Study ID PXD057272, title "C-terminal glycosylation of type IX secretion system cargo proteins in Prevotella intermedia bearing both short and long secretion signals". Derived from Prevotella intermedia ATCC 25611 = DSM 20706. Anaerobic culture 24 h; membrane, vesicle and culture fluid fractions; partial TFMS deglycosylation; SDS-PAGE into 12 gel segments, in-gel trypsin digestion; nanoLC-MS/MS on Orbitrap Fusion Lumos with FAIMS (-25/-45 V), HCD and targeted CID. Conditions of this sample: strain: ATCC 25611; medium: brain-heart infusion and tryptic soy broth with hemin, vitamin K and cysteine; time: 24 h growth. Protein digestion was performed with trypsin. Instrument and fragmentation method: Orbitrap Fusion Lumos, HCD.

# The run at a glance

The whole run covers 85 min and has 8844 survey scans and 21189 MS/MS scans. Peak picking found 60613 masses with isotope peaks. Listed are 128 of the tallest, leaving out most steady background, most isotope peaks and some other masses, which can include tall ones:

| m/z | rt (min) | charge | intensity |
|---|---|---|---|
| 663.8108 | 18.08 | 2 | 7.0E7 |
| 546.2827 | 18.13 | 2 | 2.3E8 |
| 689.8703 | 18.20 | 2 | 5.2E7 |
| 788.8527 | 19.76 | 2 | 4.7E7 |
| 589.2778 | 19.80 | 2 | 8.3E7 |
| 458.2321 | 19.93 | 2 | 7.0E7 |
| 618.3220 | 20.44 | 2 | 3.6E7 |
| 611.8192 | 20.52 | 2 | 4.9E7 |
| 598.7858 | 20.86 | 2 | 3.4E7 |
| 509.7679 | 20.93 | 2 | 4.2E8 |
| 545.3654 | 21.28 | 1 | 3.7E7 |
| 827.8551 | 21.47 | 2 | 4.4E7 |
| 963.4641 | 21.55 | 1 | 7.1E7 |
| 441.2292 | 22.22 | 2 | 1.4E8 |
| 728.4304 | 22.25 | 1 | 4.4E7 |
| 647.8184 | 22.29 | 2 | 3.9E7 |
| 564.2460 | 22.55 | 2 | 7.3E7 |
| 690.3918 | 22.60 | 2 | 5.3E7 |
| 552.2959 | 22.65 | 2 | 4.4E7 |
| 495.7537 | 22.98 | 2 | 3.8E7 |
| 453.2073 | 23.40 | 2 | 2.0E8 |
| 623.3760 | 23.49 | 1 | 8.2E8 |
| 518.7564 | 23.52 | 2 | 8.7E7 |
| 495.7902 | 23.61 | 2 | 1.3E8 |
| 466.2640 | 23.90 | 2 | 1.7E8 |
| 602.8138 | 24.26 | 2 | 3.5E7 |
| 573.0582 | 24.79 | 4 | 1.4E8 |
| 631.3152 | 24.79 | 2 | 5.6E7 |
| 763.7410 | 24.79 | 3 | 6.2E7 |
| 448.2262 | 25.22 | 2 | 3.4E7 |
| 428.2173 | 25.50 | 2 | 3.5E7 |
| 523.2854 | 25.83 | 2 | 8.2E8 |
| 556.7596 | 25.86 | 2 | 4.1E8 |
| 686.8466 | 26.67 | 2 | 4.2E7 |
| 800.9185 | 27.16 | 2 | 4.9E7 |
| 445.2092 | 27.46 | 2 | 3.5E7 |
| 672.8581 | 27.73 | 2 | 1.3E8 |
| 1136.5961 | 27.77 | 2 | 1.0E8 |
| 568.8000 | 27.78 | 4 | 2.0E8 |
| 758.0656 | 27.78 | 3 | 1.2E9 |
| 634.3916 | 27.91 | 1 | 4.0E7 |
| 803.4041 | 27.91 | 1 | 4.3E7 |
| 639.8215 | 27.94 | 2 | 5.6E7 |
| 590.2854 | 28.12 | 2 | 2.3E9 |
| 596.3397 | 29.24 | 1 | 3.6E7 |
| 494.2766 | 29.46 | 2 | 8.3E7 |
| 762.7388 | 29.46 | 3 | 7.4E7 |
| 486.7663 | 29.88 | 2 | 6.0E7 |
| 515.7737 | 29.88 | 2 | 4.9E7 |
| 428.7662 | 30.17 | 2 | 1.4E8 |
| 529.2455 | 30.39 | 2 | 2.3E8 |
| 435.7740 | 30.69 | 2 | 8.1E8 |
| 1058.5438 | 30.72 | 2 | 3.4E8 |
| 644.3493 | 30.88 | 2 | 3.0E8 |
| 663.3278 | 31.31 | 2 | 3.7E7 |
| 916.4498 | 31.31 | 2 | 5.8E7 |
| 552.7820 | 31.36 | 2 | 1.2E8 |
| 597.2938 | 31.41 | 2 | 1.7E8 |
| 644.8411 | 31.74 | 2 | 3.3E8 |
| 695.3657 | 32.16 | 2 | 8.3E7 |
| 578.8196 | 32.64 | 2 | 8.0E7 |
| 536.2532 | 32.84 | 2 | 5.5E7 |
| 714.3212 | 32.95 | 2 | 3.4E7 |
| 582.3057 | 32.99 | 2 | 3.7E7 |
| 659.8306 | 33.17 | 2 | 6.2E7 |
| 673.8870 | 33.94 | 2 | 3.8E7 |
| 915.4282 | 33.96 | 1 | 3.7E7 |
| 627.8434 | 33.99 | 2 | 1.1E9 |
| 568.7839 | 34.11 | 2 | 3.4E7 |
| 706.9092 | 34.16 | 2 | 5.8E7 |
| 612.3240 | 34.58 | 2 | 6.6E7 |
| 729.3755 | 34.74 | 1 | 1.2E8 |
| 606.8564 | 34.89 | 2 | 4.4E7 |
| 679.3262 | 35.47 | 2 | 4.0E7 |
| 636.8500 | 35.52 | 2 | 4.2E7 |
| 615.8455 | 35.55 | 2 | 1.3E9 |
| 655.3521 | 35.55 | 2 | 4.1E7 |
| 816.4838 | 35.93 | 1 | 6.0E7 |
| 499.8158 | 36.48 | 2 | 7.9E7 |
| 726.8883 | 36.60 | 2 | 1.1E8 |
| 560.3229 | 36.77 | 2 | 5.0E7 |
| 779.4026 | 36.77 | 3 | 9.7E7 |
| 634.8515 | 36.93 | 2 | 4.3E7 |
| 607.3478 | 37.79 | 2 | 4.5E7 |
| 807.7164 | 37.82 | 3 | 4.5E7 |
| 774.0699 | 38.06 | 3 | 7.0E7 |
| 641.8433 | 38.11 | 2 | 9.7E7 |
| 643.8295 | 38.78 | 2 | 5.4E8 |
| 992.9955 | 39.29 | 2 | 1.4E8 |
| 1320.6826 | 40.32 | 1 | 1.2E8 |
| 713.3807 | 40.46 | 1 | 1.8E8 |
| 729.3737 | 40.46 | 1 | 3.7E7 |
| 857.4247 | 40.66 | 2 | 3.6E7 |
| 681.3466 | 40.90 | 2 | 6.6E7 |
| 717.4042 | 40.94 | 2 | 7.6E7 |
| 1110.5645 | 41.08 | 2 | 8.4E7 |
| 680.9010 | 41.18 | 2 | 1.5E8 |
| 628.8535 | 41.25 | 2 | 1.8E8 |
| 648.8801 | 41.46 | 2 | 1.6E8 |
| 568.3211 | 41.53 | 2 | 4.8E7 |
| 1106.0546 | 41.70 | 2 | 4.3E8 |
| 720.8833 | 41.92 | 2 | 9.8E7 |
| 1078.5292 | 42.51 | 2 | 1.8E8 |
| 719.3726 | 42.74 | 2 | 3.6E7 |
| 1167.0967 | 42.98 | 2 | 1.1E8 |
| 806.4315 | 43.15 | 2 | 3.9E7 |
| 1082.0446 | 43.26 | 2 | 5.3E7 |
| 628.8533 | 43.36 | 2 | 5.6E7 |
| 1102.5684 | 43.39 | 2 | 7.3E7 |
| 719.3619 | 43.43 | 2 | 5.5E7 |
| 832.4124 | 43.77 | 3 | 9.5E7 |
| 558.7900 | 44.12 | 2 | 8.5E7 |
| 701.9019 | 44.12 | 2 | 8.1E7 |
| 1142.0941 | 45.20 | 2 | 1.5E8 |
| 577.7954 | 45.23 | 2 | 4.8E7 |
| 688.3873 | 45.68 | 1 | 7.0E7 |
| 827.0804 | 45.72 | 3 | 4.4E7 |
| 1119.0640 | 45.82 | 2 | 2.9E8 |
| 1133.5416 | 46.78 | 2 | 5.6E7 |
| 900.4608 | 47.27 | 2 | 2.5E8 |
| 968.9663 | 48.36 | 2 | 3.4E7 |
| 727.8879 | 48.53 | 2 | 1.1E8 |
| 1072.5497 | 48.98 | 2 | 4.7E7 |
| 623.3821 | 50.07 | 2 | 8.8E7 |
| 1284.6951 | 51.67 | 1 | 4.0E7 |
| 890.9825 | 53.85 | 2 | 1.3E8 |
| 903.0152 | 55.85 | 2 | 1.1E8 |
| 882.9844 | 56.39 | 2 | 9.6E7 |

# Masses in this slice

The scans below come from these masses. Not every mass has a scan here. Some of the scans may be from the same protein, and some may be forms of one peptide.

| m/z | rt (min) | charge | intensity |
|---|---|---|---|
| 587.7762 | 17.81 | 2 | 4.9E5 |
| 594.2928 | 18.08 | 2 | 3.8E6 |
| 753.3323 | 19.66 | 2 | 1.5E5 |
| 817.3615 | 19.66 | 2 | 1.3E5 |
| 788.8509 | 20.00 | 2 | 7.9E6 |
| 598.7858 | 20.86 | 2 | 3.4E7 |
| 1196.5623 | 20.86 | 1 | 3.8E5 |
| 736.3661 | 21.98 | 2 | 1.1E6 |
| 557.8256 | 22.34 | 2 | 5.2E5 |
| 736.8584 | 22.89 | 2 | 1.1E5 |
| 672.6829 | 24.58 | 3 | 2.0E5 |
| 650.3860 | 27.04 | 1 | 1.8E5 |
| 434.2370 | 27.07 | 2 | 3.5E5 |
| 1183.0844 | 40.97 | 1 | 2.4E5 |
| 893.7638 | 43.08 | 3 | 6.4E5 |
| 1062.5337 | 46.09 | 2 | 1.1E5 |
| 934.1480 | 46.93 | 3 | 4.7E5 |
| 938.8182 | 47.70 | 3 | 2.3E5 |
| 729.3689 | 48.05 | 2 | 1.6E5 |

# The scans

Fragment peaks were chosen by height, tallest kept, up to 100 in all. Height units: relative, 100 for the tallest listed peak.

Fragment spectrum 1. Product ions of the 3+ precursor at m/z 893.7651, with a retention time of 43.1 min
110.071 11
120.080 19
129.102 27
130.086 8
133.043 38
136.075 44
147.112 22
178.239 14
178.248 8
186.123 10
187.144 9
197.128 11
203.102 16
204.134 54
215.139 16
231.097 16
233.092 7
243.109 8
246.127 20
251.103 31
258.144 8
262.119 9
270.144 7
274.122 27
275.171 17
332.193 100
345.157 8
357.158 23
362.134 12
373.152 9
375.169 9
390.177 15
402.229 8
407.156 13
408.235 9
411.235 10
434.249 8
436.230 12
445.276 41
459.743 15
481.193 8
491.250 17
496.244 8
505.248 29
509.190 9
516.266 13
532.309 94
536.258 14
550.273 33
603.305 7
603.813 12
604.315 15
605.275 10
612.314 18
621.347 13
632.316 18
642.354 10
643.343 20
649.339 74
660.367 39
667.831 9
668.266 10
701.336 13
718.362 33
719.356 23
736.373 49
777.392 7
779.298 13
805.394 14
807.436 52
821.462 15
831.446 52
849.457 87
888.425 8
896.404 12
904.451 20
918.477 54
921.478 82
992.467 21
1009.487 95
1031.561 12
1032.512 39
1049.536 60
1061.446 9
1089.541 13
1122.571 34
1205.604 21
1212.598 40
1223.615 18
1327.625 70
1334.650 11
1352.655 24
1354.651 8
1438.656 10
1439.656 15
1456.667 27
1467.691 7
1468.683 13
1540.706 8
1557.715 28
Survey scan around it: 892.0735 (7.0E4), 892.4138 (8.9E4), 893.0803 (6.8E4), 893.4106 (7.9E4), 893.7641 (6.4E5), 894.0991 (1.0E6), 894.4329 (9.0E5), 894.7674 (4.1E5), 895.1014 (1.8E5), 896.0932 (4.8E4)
Ion assignments:
y1 +K	147.112
y2 +G	204.134
y3 +A	275.171
y4 +G	332.193
y5 +L	445.276
y6 +S	532.309
y7 +Q	660.367
y8 +F	807.436
y9 +N	921.478
y10 +Q	1049.536
y11 +Y	1212.598
y12 +D	1327.625
y13 +E	1456.667
y14 +T	1557.715
b4	436.230
b5 +N	550.273
b6 +V	649.339
b7 +S	736.373
b8 +L	849.457
b9 +C(+57.02)	1009.487
b9++	505.248
b10 +I	1122.571
b11 +T	1223.615
b11++	612.314
b12 +E	1352.655
b13 +D	1467.691
y1-H2O	129.102
y1-NH3	130.086
y2-H2O	186.123
y3-NH3	258.144
y7-H2O	642.354
y7-NH3	643.343
y9-NH3	904.451
y10-NH3	1032.512
y10-H2O++	516.266
y13-H2O	1438.656
b6-NH3	632.316
b7-H2O	718.362
b8-H2O	831.446
b9-NH3	992.467
b9-H2O++	496.244
b11-H2O	1205.604
b11-H2O++	603.305
b12-H2O	1334.650
b12-H2O++	667.831
a4	408.235
a6	621.347
a8	821.462
IT-CO internal	187.144
IT-H2O internal	197.128
TE-CO internal	203.102
IT internal	215.139
TE internal	231.097
QN internal	243.109
LC(+57.02)-CO internal	246.127
NF internal	262.119
LC(+57.02) internal	274.122
C(+57.02)IT-H2O internal	357.158
C(+57.02)IT internal	375.169
QNF internal	390.177
DYQ internal	407.156
TEDY internal	509.190
imm(H)	110.071
imm(F)	120.080
imm(C(cam))	133.043
imm(Y)	136.075
y13-H2O 13C	1439.656
b13 13C	1468.683
Best match: LGQHNVSLC(+57.02)ITEDYQNFQSLGAGK
Confidence: firm
From: Trypsin (CUC04_01350, A0A2G9IF22)

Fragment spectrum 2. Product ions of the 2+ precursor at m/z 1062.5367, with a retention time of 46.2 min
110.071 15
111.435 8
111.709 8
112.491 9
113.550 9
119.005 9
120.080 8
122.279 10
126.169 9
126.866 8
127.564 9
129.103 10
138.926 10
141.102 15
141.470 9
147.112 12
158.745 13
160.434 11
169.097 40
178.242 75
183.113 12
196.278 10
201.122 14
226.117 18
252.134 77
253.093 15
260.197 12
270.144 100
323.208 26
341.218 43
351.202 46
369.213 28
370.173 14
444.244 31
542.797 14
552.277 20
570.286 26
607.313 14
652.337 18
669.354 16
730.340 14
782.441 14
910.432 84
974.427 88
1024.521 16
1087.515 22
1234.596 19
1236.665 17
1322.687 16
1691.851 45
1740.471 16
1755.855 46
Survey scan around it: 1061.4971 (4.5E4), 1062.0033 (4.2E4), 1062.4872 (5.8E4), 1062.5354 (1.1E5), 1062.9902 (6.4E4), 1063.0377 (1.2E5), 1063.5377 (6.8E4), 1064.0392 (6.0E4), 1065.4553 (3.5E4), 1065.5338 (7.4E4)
Ion assignments:
y1 +K	147.112
y6	730.340
y8 +PM(+15.99)	974.427
y9 +L	1087.515
y16	1755.855
b2 +PA	169.097
b3 +T	270.144
b4 +V	369.213
y1-H2O	129.103
y8-CH4SO	910.432
y16-CH4SO	1691.851
b3-H2O	252.134
b4-H2O	351.202
a2	141.102
a4	341.218
PANS internal	370.173
PANSSI internal	570.286
imm(F)	120.080
Best match: PATVPANSSIVLPM(+15.99)SFYADK
Confidence: good
Other candidates: PATVPANSSIVLP(+15.99)MSFYADK, speculative
Same sequence; the site is what is uncertain.
From: Trypsin (CUC04_01350, A0A2G9IF22)

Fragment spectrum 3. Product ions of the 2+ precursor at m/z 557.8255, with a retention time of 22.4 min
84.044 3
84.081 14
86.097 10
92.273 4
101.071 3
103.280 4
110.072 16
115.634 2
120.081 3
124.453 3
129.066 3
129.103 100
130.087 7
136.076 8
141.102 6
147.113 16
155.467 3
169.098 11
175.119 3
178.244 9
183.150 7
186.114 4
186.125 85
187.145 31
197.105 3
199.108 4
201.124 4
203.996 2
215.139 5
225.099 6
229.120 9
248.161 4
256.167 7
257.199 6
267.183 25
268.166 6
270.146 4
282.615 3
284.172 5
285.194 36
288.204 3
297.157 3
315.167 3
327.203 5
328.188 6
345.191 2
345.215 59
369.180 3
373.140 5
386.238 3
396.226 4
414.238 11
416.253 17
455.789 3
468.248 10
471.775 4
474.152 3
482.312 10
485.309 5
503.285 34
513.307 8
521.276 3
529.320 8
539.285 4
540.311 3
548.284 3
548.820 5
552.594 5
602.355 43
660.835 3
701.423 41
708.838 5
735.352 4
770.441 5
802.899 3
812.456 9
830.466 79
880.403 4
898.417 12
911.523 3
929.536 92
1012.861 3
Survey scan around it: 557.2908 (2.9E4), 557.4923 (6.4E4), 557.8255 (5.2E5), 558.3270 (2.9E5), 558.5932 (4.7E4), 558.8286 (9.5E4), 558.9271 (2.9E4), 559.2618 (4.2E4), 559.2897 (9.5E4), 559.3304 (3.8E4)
Ion assignments:
y1 +K	147.113
y2 +T	248.161
y3 +P	345.215
y4 +A	416.253
y5 +S	503.285
y6 +V	602.355
y7 +V	701.423
y8 +E	830.466
y9 +V	929.536
y10++ +K	529.320
b2 +GK	186.125
b3 +V	285.194
b4 +E	414.238
b5 +V	513.307
b8 +VSA	770.441
y1-H2O	129.103
y1-NH3	130.087
y3-H2O	327.203
y3-NH3	328.188
y8-H2O	812.456
y9-H2O	911.523
b2-NH3	169.098
b3-H2O	267.183
b3-NH3	268.166
b4-H2O	396.226
a3	257.199
a5	485.309
prec-H2O++	548.820
PT internal	199.108
VE-CO internal	201.124
VE internal	229.120
APT internal	270.146
imm(E-H2O)	84.044
imm(K-NH3)	84.081
Best match: GKVEVVSAPTK
Confidence: firm
From: Trypsin (CUC04_01350, A0A2G9IF22)

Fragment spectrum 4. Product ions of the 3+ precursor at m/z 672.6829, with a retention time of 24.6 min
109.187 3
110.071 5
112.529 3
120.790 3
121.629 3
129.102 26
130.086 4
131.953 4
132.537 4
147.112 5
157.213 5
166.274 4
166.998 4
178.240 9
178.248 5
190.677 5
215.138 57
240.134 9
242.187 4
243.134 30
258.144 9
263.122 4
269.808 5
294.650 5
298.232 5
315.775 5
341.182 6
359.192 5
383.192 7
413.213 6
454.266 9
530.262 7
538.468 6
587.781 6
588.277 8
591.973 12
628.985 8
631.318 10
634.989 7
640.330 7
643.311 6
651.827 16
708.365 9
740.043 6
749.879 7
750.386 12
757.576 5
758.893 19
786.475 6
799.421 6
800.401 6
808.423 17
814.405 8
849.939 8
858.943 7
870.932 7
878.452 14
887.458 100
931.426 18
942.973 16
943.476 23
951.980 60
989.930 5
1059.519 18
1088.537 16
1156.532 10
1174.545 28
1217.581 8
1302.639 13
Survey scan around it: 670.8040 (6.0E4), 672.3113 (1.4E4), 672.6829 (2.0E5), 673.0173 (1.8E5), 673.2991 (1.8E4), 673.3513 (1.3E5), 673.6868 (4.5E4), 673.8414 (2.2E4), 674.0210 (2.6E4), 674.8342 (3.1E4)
Ion assignments:
y1 +K	147.112
y3 +HE	413.213
y5 +AF	631.318
y8 +GNE	931.426
y9 +K	1059.519
y9++	530.262
y10 +N(+0.98)	1174.545
y10++	587.781
y11 +K	1302.639
y11++	651.827
y12++ +I	708.365
y13++ +T	758.893
y14++ +V	808.423
y15++ +T	858.943
y16++ +G	887.458
y16+++	591.973
y17++ +E	951.980
y17+++	634.989
b2 +IE	243.134
y1-H2O	129.102
y1-NH3	130.086
y2-H2O	258.144
y10-H2O	1156.532
y11-NH3++	643.311
y13-H2O++	749.879
y14-H2O++	799.421
y15-H2O++	849.939
y16-H2O++	878.452
y17-H2O++	942.973
b4-H2O	383.192
a2	215.138
IK internal	242.187
GTVT internal	359.192
imm(H)	110.071
y10++ 13C	588.277
y13-H2O++ 13C	750.386
y17-H2O++ 13C	943.476
Best match: IEGTVTIKN(+0.98)KGNEAFHEK
Confidence: firm
From: Trypsin (CUC04_01350, A0A2G9IF22)

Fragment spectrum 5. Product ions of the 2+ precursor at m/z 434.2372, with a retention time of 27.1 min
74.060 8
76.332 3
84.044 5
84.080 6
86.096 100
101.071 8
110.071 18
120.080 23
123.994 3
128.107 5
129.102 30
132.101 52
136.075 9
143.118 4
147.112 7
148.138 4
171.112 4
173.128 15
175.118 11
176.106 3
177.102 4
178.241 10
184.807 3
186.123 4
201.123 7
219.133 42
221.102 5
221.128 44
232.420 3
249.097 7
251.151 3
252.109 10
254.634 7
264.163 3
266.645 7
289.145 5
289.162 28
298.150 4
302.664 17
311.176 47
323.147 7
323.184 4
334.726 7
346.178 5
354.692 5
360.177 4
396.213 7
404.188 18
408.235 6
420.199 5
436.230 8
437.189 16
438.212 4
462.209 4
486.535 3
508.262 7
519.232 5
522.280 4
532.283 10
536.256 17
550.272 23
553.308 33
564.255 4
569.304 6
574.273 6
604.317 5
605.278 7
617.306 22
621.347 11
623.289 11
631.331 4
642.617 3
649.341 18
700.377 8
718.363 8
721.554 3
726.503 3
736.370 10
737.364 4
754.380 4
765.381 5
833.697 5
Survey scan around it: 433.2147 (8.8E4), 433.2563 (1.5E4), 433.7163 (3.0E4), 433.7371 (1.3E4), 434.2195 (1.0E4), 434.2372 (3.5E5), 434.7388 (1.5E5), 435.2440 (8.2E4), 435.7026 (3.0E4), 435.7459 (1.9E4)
Against scan 1, the neutral mass is about 1811.81 Da lighter. Recurring here: scan 1's b4, b5, b6 and b7.
Ion assignments:
y1 +L	132.101
y2 +S	219.133
y5 +HNV	569.304
y7 +GQ	754.380
b2 +LG	171.112
b4 +QH	436.230
b5 +N	550.272
b6 +V	649.341
b7 +S	736.370
y2-H2O	201.123
y7-NH3	737.364
b6-H2O	631.331
b7-H2O	718.363
b7-NH3++	360.177
a2	143.118
a4	408.235
a5	522.280
a6	621.347
GQH internal	323.147
GQHN internal	437.189
HNVS internal	438.212
imm(Q-NH3)	84.044
imm(L/I)	86.096
imm(Q)	101.071
imm(H)	110.071
Best match: LGQHNVSL
Confidence: firm
From: Trypsin (CUC04_01350, A0A2G9IF22)

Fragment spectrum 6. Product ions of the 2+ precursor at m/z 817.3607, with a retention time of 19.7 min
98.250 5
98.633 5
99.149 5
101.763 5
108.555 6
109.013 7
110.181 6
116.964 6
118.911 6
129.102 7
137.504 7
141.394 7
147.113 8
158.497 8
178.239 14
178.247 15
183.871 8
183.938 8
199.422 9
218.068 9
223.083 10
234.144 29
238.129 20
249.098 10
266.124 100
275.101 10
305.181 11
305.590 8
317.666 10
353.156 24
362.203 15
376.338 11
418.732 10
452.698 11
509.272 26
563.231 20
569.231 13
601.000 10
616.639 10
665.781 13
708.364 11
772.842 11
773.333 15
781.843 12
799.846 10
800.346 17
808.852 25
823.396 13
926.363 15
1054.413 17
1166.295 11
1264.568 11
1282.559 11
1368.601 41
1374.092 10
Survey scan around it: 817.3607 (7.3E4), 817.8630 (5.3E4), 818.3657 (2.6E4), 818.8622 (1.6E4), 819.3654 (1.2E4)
Ion assignments:
y1 +K	147.113
y2 +S	234.144
y3 +A	305.181
y4 +G	362.203
y5 +F	509.272
y7 +QA	708.364
y8 +D	823.396
y13	1368.601
y14++ +H(+57.02)	781.843
b2 +AH(+57.02)	266.124
b3 +S	353.156
b5 +TD	569.231
b8 +NQD	926.363
b9 +Q	1054.413
b10++ +A	563.231
y1-H2O	129.102
y14-H2O++	772.842
y14-NH3++	773.333
a2	238.129
prec-NH3++	808.852
Best match: AH(+57.02)STDNQDQAFGASK
Confidence: fair
From: Trypsin (CUC04_01350, A0A2G9IF22), if the peptide is right

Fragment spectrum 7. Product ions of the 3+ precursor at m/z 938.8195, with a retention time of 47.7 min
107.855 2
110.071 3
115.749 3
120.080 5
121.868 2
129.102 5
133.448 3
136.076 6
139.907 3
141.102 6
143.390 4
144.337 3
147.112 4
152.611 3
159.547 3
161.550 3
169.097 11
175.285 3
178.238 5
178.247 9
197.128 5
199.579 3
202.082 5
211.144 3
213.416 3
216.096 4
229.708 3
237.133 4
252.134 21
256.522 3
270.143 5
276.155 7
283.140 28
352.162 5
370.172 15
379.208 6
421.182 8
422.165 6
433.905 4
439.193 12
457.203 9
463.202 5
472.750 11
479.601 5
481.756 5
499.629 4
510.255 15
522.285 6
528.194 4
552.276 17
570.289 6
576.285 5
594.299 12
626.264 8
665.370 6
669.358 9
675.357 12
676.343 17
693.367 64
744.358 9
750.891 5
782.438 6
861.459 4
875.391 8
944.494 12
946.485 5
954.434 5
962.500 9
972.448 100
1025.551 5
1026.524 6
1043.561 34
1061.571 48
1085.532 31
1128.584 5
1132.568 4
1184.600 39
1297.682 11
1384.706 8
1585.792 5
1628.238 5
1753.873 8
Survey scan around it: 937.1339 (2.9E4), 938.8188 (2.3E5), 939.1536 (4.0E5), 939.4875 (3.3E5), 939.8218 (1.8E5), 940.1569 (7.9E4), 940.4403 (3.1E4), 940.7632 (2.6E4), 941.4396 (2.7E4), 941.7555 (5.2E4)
Ion assignments: none
Best match: no confident match

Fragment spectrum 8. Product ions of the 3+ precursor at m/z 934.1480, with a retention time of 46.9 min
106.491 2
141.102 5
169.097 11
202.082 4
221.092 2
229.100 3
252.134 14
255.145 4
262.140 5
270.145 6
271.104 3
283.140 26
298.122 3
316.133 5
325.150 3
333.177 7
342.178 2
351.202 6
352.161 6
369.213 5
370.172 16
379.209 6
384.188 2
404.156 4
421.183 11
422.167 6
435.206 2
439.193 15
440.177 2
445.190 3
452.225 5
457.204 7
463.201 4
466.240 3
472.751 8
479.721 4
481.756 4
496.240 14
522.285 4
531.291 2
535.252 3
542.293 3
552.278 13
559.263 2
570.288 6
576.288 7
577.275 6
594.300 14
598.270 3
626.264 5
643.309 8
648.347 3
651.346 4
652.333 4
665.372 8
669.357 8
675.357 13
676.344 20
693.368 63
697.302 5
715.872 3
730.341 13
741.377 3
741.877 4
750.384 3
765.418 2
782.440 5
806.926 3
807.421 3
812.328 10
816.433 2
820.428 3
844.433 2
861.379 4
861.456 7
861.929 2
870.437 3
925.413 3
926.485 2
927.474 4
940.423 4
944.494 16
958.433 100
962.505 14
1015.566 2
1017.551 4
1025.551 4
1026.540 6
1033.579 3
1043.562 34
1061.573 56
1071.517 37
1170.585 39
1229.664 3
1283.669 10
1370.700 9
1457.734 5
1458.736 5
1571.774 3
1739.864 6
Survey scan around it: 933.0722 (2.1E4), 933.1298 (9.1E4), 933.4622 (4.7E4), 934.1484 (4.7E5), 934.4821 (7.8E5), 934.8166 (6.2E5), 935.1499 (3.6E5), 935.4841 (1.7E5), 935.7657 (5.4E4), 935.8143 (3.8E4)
Ion assignments:
y2 +DK	262.140
y3 +A	333.177
y4 +Y	496.240
y5 +F	643.309
y6 +S	730.341
y7 +M	861.379
y8 +P	958.433
y8++	479.721
y9 +L	1071.517
y10 +V	1170.585
y11 +I	1283.669
y12 +S	1370.700
y13 +S	1457.734
y14 +N	1571.774
y16 +PA	1739.864
y16++	870.437
b3 +QLH	379.209
b4 +S	466.240
b5 +Q	594.300
b6 +V	693.368
b8 +PA	861.456
b9 +T	962.505
b9++	481.756
b10 +V	1061.573
b10++	531.291
b12 +PA	1229.664
b14++ +NS	715.872
y8-H2O	940.423
y16-NH3++	861.929
b5-H2O	576.288
b5-NH3	577.275
b6-H2O	675.357
b6-NH3	676.344
b8-NH3	844.433
b9-H2O	944.494
b9-H2O++	472.751
b10-H2O	1043.562
b10-H2O++	522.285
b15-H2O++	750.384
b16-H2O++	806.926
b16-NH3++	807.421
a6	665.372
a10	1033.579
PA-CO internal	141.102
PA internal	169.097
NS internal	202.082
PM internal	229.100
PAT-H2O internal	252.134
PAT internal	270.145
PAN internal	283.140
PMS-H2O internal	298.122
PMS internal	316.133
VPAT internal	369.213
PANS internal	370.172
HSQV internal	452.225
PANSS internal	457.204
PMSF internal	463.201
PANSSI internal	570.288
PMSFY internal	626.264
PMSFYA internal	697.302
y13 13C	1458.736
Best match: QLHSQVPATVPANSSIVLPMSFYADK
Confidence: firm
From: Trypsin (CUC04_01350, A0A2G9IF22)

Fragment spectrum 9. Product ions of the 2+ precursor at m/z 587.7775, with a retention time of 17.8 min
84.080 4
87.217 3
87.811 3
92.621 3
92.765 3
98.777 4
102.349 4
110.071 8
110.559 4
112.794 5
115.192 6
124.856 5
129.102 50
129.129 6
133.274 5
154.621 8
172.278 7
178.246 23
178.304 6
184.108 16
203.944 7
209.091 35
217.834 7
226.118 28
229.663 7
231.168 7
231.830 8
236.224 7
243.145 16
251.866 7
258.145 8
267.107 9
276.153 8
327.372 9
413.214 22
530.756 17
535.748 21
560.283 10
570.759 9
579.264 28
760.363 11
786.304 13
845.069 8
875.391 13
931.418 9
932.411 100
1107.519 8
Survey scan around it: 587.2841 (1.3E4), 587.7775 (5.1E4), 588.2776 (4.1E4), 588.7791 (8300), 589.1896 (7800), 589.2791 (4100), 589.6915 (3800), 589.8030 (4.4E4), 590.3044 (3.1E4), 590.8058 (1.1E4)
Ion assignments:
y2 +EK	276.153
y3 +H	413.214
y4 +F	560.283
y6 +EA	760.363
y7 +N(+0.98)	875.391
y8 +G	932.411
y9++ +K	530.756
b2 +NK	243.145
y1-H2O	129.102
y2-H2O	258.145
b2-NH3	226.118
prec-NH3++	579.264
HE internal	267.107
imm(K-NH3)	84.080
imm(H)	110.071
Best match: NKGN(+0.98)EAFHEK
Confidence: firm
From: Trypsin (CUC04_01350, A0A2G9IF22)

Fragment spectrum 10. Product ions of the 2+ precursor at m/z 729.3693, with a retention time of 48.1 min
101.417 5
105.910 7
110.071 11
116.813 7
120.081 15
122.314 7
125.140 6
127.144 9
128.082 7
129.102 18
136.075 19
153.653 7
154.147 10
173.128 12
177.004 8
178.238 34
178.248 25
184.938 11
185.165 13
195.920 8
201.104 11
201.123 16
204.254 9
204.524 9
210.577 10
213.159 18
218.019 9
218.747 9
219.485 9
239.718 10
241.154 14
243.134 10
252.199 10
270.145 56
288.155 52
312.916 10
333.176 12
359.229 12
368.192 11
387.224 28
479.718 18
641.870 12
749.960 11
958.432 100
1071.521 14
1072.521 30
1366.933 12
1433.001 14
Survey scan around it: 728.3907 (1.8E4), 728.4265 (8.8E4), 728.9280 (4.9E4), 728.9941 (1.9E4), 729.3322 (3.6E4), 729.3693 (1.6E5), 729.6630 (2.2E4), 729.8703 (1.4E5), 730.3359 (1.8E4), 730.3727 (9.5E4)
Relative to scan 8, the neutral mass is about 1342.70 Da lighter. Recurring here: that scan's y3, y8, y8++ and y9.
Ion assignments:
y3 +ADK	333.176
y8	958.432
y8++	479.718
y9 +L	1071.521
b3 +SSI	288.155
b4 +V	387.224
y1-H2O	129.102
b3-H2O	270.145
a4	359.229
SI-CO internal	173.128
IV-CO internal	185.165
SI internal	201.123
IV internal	213.159
imm(F)	120.081
imm(Y)	136.075
Best match: SSIVLPMSFYADK
Confidence: good
From: Trypsin (CUC04_01350, A0A2G9IF22)

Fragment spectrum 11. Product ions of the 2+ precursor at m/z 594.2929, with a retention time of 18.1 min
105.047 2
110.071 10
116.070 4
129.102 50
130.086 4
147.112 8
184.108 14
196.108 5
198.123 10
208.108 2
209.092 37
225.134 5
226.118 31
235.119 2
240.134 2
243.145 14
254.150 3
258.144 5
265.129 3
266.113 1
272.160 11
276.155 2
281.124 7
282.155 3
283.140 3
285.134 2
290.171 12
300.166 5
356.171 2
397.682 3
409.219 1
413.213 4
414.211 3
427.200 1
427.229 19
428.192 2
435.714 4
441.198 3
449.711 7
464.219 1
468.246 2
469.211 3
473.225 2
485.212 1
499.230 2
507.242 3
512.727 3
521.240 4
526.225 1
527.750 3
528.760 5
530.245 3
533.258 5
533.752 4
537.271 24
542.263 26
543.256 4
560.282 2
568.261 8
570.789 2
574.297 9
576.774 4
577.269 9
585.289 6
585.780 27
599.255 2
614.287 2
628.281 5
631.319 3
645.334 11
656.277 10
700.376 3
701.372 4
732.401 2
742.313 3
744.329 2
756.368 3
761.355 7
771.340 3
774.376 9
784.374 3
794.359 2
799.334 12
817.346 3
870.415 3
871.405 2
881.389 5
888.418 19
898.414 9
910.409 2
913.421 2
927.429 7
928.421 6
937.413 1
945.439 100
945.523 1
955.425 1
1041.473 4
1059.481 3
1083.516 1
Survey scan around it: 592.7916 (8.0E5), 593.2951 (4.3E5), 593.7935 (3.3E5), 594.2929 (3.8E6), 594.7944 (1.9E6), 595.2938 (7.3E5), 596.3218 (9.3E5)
Against scan 9, the neutral mass is about 13.03 Da heavier. Shared peaks include that scan's b2. Shifted by that mass, divided by the ion's charge: scan 9's y7 to 888.418, y8 to 945.439, y9++ to 537.271.
Ion assignments:
y1 +K	147.112
y2 +E(+14.02)	290.171
y3 +H	427.229
y4 +F	574.297
y5 +A	645.334
y6 +E	774.376
y7 +N	888.418
y8 +G	945.439
y8++	473.225
y9++ +K	537.271
b2 +NK	243.145
b3 +G	300.166
b4 +N	414.211
b5 +E	543.256
b6 +A	614.287
b7 +F	761.355
b8 +H	898.414
b8++	449.711
b9 +E(+14.02)	1041.473
b9++	521.240
y1-H2O	129.102
y1-NH3	130.086
y2-H2O	272.160
y3-H2O	409.219
y6-H2O	756.368
y7-H2O	870.415
y8-H2O	927.429
y8-NH3	928.421
y8-H2O++	464.219
y9-NH3++	528.760
b2-H2O	225.134
b2-NH3	226.118
b3-H2O	282.155
b3-NH3	283.140
b5-NH3	526.225
b7-NH3	744.329
b8-NH3	881.389
b8-NH3++	441.198
b9-NH3++	512.727
prec-H2O++	585.289
prec-NH3++	585.780
HE(+14.02) internal	281.124
FH internal	285.134
AFH internal	356.171
FHE(+14.02) internal	428.192
EAFH internal	485.212
AFHE(+14.02) internal	499.230
imm(H)	110.071
Best match: NKGNEAFHE(+14.02)K
Confidence: good
From: Trypsin (CUC04_01350, A0A2G9IF22)

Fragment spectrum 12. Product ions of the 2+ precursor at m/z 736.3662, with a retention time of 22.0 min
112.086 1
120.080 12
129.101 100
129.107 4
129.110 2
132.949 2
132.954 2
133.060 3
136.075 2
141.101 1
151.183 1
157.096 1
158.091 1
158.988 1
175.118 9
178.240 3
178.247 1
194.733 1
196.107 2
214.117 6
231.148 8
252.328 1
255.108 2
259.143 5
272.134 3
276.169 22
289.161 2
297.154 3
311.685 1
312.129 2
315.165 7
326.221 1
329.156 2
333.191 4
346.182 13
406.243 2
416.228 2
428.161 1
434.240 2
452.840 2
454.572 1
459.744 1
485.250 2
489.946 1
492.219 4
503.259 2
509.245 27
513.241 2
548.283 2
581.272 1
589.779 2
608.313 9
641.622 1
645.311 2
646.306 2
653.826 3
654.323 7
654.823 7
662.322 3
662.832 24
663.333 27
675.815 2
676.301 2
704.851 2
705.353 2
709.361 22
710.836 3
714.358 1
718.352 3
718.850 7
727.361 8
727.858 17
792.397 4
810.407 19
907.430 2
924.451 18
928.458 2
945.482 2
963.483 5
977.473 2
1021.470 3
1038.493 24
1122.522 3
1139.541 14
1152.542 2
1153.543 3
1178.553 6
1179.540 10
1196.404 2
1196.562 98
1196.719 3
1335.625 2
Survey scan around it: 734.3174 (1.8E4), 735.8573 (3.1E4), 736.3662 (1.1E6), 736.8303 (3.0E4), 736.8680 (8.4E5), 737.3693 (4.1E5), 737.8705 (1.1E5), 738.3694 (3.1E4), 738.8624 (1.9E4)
Ion assignments:
y1 +R	175.118
y2 +N	289.161
y3 +G	346.182
y4 +Y	509.245
y5 +V	608.313
y6 +T	709.361
y7 +T	810.407
y8 +N	924.451
y9 +N	1038.493
y10 +T	1139.541
y11 +G	1196.562
y12++ +K	662.832
b2 +FK	276.169
b3 +G	333.191
b4 +T	434.240
b5 +N	548.283
b6 +N	662.322
b9 +TTV	963.483
y1-NH3	158.091
y2-NH3	272.134
y3-NH3	329.156
y4-NH3	492.219
y7-H2O	792.397
y8-NH3	907.430
y9-NH3	1021.470
y10-NH3	1122.522
y11-H2O	1178.553
y11-NH3	1179.540
y11-H2O++	589.779
y12-H2O++	653.826
y12-NH3++	654.323
b2-NH3	259.143
b4-H2O	416.228
b9-H2O	945.482
a4	406.243
prec-H2O++	727.361
prec-NH3++	727.858
imm(R-NH3)	112.086
imm(F)	120.080
imm(Y)	136.075
y12-NH3++ 13C	654.823
y12++ 13C	663.333
Best match: FKGTNNTTVYGNR
Confidence: firm
From: Trypsin (CUC04_01350, A0A2G9IF22)

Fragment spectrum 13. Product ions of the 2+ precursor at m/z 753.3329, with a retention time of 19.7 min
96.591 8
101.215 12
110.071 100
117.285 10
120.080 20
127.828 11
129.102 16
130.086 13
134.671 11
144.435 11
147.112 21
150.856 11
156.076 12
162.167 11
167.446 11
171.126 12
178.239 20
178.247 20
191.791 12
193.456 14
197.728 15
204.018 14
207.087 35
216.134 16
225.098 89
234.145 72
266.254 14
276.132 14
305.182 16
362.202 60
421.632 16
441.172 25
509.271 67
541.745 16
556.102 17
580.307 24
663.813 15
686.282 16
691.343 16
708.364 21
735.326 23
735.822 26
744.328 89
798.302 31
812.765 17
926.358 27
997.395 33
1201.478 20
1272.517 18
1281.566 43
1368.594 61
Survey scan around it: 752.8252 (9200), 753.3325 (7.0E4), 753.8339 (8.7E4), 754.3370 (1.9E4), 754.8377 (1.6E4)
Ion assignments:
y1 +K	147.112
y2 +S	234.145
y3 +A	305.182
y4 +G	362.202
y5 +F	509.271
y6 +A	580.307
y7 +Q	708.364
y12	1281.566
y13 +S	1368.594
b2 +HS	225.098
b4 +TD	441.172
b7 +NQD	798.302
b8 +Q	926.358
b9 +A	997.395
b11 +FG	1201.478
b12 +A	1272.517
y1-H2O	129.102
y1-NH3	130.086
y2-H2O	216.134
y7-NH3	691.343
b2-H2O	207.087
prec-H2O++	744.328
AFG internal	276.132
imm(H)	110.071
imm(F)	120.080
Best match: HSTDNQDQAFGASK
Confidence: firm
From: Trypsin (CUC04_01350, A0A2G9IF22)

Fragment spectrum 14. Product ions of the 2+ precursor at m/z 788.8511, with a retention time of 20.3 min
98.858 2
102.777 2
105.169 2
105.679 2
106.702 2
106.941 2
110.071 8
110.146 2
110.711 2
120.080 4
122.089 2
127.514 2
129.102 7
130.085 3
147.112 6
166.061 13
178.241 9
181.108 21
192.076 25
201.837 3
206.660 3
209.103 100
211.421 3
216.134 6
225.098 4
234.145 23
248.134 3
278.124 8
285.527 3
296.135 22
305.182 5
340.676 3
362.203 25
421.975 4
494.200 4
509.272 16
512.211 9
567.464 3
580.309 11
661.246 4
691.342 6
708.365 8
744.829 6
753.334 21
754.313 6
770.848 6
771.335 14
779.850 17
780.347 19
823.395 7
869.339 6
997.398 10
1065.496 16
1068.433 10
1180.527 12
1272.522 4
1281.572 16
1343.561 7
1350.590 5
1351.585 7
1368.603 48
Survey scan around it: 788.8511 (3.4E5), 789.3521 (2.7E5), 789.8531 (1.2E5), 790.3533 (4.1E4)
Relative to scan 13, the neutral mass is about 71.04 Da heavier. Shared peaks include that scan's y2, y3, y4, y5, y6, y7, y12 and y13. Shifted by that mass: scan 13's b2 to 296.135 (b3 here), b4 to 512.211 (b5 here), b7 to 869.339 (b8 here), b8 to 997.398 (b9 here), b9 to 1068.433 (b10 here).
Ion assignments:
y1 +K	147.112
y2 +S	234.145
y3 +A	305.182
y4 +G	362.203
y5 +F	509.272
y6 +A	580.309
y7 +Q	708.365
y8 +D	823.395
y10 +NQ	1065.496
y11 +D	1180.527
y12 +T	1281.572
y13 +S	1368.603
y14++ +H	753.334
b2 +AH	209.103
b3 +S	296.135
b5 +TD	512.211
b7 +NQ	754.313
b8 +D	869.339
b9 +Q	997.398
b10 +A	1068.433
b12 +FG	1272.522
b13 +A	1343.561
y1-H2O	129.102
y1-NH3	130.085
y2-H2O	216.134
y7-NH3	691.342
y13-H2O	1350.590
y13-NH3	1351.585
b3-H2O	278.124
b5-H2O	494.200
a2	181.108
prec-H2O++	779.850
prec-NH3++	780.347
HS internal	225.098
imm(H)	110.071
imm(F)	120.080
Best match: AHSTDNQDQAFGASK
Confidence: firm
From: Trypsin (CUC04_01350, A0A2G9IF22)

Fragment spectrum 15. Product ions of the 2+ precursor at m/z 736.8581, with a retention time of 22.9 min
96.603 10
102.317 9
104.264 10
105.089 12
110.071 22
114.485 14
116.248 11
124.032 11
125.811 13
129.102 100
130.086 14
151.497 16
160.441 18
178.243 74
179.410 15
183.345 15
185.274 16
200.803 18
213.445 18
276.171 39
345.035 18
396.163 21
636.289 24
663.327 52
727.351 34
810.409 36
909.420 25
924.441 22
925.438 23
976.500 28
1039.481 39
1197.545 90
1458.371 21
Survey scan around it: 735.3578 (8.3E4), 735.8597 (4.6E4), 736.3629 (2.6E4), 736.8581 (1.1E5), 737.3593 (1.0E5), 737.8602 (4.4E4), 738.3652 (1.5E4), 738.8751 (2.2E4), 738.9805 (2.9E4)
Compared with scan 12, the neutral mass is about 0.98 Da heavier. Shared peaks include that scan's b2 and y7. Shifted by that mass, divided by the ion's charge: scan 12's y8 to 925.438, y9 to 1039.481, y11 to 1197.545, y12++ to 663.327.
Ion assignments:
y7	810.409
y8 +N(+0.98)	925.438
y9 +N	1039.481
y11 +GT	1197.545
y12++ +K	663.327
b2 +FK	276.171
Best match: FKGTNN(+0.98)TTVYGNR
Confidence: good
From: Trypsin (CUC04_01350, A0A2G9IF22)

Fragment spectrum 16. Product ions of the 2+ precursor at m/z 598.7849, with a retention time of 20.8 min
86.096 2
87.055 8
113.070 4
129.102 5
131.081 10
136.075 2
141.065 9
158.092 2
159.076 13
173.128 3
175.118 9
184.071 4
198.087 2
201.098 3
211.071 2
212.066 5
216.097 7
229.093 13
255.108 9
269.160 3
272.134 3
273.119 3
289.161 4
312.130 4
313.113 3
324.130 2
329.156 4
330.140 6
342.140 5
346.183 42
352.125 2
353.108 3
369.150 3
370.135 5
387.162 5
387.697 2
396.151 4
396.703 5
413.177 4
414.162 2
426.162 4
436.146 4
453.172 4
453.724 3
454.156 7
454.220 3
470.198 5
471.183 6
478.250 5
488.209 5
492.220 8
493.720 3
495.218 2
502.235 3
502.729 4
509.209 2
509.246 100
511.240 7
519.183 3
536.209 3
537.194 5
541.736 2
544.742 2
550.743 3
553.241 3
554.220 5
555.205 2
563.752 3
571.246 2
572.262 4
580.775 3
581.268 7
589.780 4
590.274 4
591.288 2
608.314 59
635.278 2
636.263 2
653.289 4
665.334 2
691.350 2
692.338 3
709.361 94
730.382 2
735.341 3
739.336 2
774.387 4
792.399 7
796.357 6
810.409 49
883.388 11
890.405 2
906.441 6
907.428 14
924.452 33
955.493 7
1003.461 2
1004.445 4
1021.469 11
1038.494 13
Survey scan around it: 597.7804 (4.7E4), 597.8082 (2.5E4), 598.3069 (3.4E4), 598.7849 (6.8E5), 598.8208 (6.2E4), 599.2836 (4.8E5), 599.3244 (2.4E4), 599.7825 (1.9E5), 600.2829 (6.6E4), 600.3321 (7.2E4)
Against scan 12, this peptide measures about 275.16 Da lighter. Shared peaks include that scan's y2, y3, y4, y5, y6, y7, y8 and y9. Moved by the same mass: scan 12's b4 to 159.076 (b2 here), b5 to 273.119 (b3 here), b6 to 387.162 (b4 here).
Ion assignments:
y1 +R	175.118
y2 +N	289.161
y3 +G	346.183
y4 +Y	509.246
y5 +V	608.314
y6 +T	709.361
y7 +T	810.409
y8 +N	924.452
y9 +N	1038.494
b2 +GT	159.076
b3 +N	273.119
b4 +N	387.162
b5 +T	488.209
y1-NH3	158.092
y2-NH3	272.134
y3-NH3	329.156
y4-NH3	492.220
y5-NH3	591.288
y6-H2O	691.350
y6-NH3	692.338
y7-H2O	792.399
y7-H2O++	396.703
y8-H2O	906.441
y8-NH3	907.428
y8-H2O++	453.724
y8-NH3++	454.220
y9-NH3	1021.469
y9-NH3++	511.240
b2-H2O	141.065
b3-H2O	255.108
b4-H2O	369.150
b4-NH3	370.135
b5-H2O	470.198
b5-NH3	471.183
b6-H2O	571.246
b9-H2O	890.405
b10-H2O	1004.445
a2	131.081
prec-H2O++	589.780
prec-NH3++	590.274
TN-H2O internal	198.087
NN-CO internal	201.098
TN internal	216.097
NN internal	229.093
TNN-H2O internal	312.130
TNN internal	330.140
imm(N)	87.055
imm(Y)	136.075
Best match: GTNNTTVYGNR
Confidence: firm
From: Trypsin (CUC04_01350, A0A2G9IF22)

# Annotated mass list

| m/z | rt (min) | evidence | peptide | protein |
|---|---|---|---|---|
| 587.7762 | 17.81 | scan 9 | NKGN(+0.98)EAFHEK | Trypsin (A0A2G9IF22) |
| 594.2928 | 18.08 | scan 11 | NKGNEAFHE(+14.02)K | Trypsin (A0A2G9IF22) |
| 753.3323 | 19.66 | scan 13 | HSTDNQDQAFGASK | Trypsin (A0A2G9IF22) |
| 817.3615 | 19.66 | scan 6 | AH(+57.02)STDNQDQAFGASK (uncertain) | Trypsin (A0A2G9IF22), if the peptide is right |
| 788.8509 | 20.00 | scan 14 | AHSTDNQDQAFGASK | Trypsin (A0A2G9IF22) |
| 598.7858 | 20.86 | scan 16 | GTNNTTVYGNR | Trypsin (A0A2G9IF22) |
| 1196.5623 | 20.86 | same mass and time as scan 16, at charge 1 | GTNNTTVYGNR | Trypsin (A0A2G9IF22) |
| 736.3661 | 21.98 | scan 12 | FKGTNNTTVYGNR | Trypsin (A0A2G9IF22) |
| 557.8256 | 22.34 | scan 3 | GKVEVVSAPTK | Trypsin (A0A2G9IF22) |
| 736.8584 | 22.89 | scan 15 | FKGTNN(+0.98)TTVYGNR | Trypsin (A0A2G9IF22) |
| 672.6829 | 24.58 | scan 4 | IEGTVTIKN(+0.98)KGNEAFHEK | Trypsin (A0A2G9IF22) |
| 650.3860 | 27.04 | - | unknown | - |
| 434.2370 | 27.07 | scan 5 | LGQHNVSL | Trypsin (A0A2G9IF22) |
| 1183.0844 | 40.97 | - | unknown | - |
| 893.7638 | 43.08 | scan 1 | LGQHNVSLC(+57.02)ITEDYQNFQSLGAGK | Trypsin (A0A2G9IF22) |
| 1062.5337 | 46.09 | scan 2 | PATVPANSSIVLPM(+15.99)SFYADK (site uncertain) | Trypsin (A0A2G9IF22) |
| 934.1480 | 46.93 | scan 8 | QLHSQVPATVPANSSIVLPMSFYADK | Trypsin (A0A2G9IF22) |
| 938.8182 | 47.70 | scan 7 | unknown | - |
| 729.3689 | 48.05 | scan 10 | SSIVLPMSFYADK | Trypsin (A0A2G9IF22) |

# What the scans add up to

- Scans 1, 2, 3, 4, 5, 8, 9, 10, 11, 12, 13, 14, 15 and 16: 12 peptides of Trypsin (CUC04_01350, A0A2G9IF22). These scans cover residues 573-631, 640-670 and 676-690 of its 1050 residues. Scan 6 may belong here too.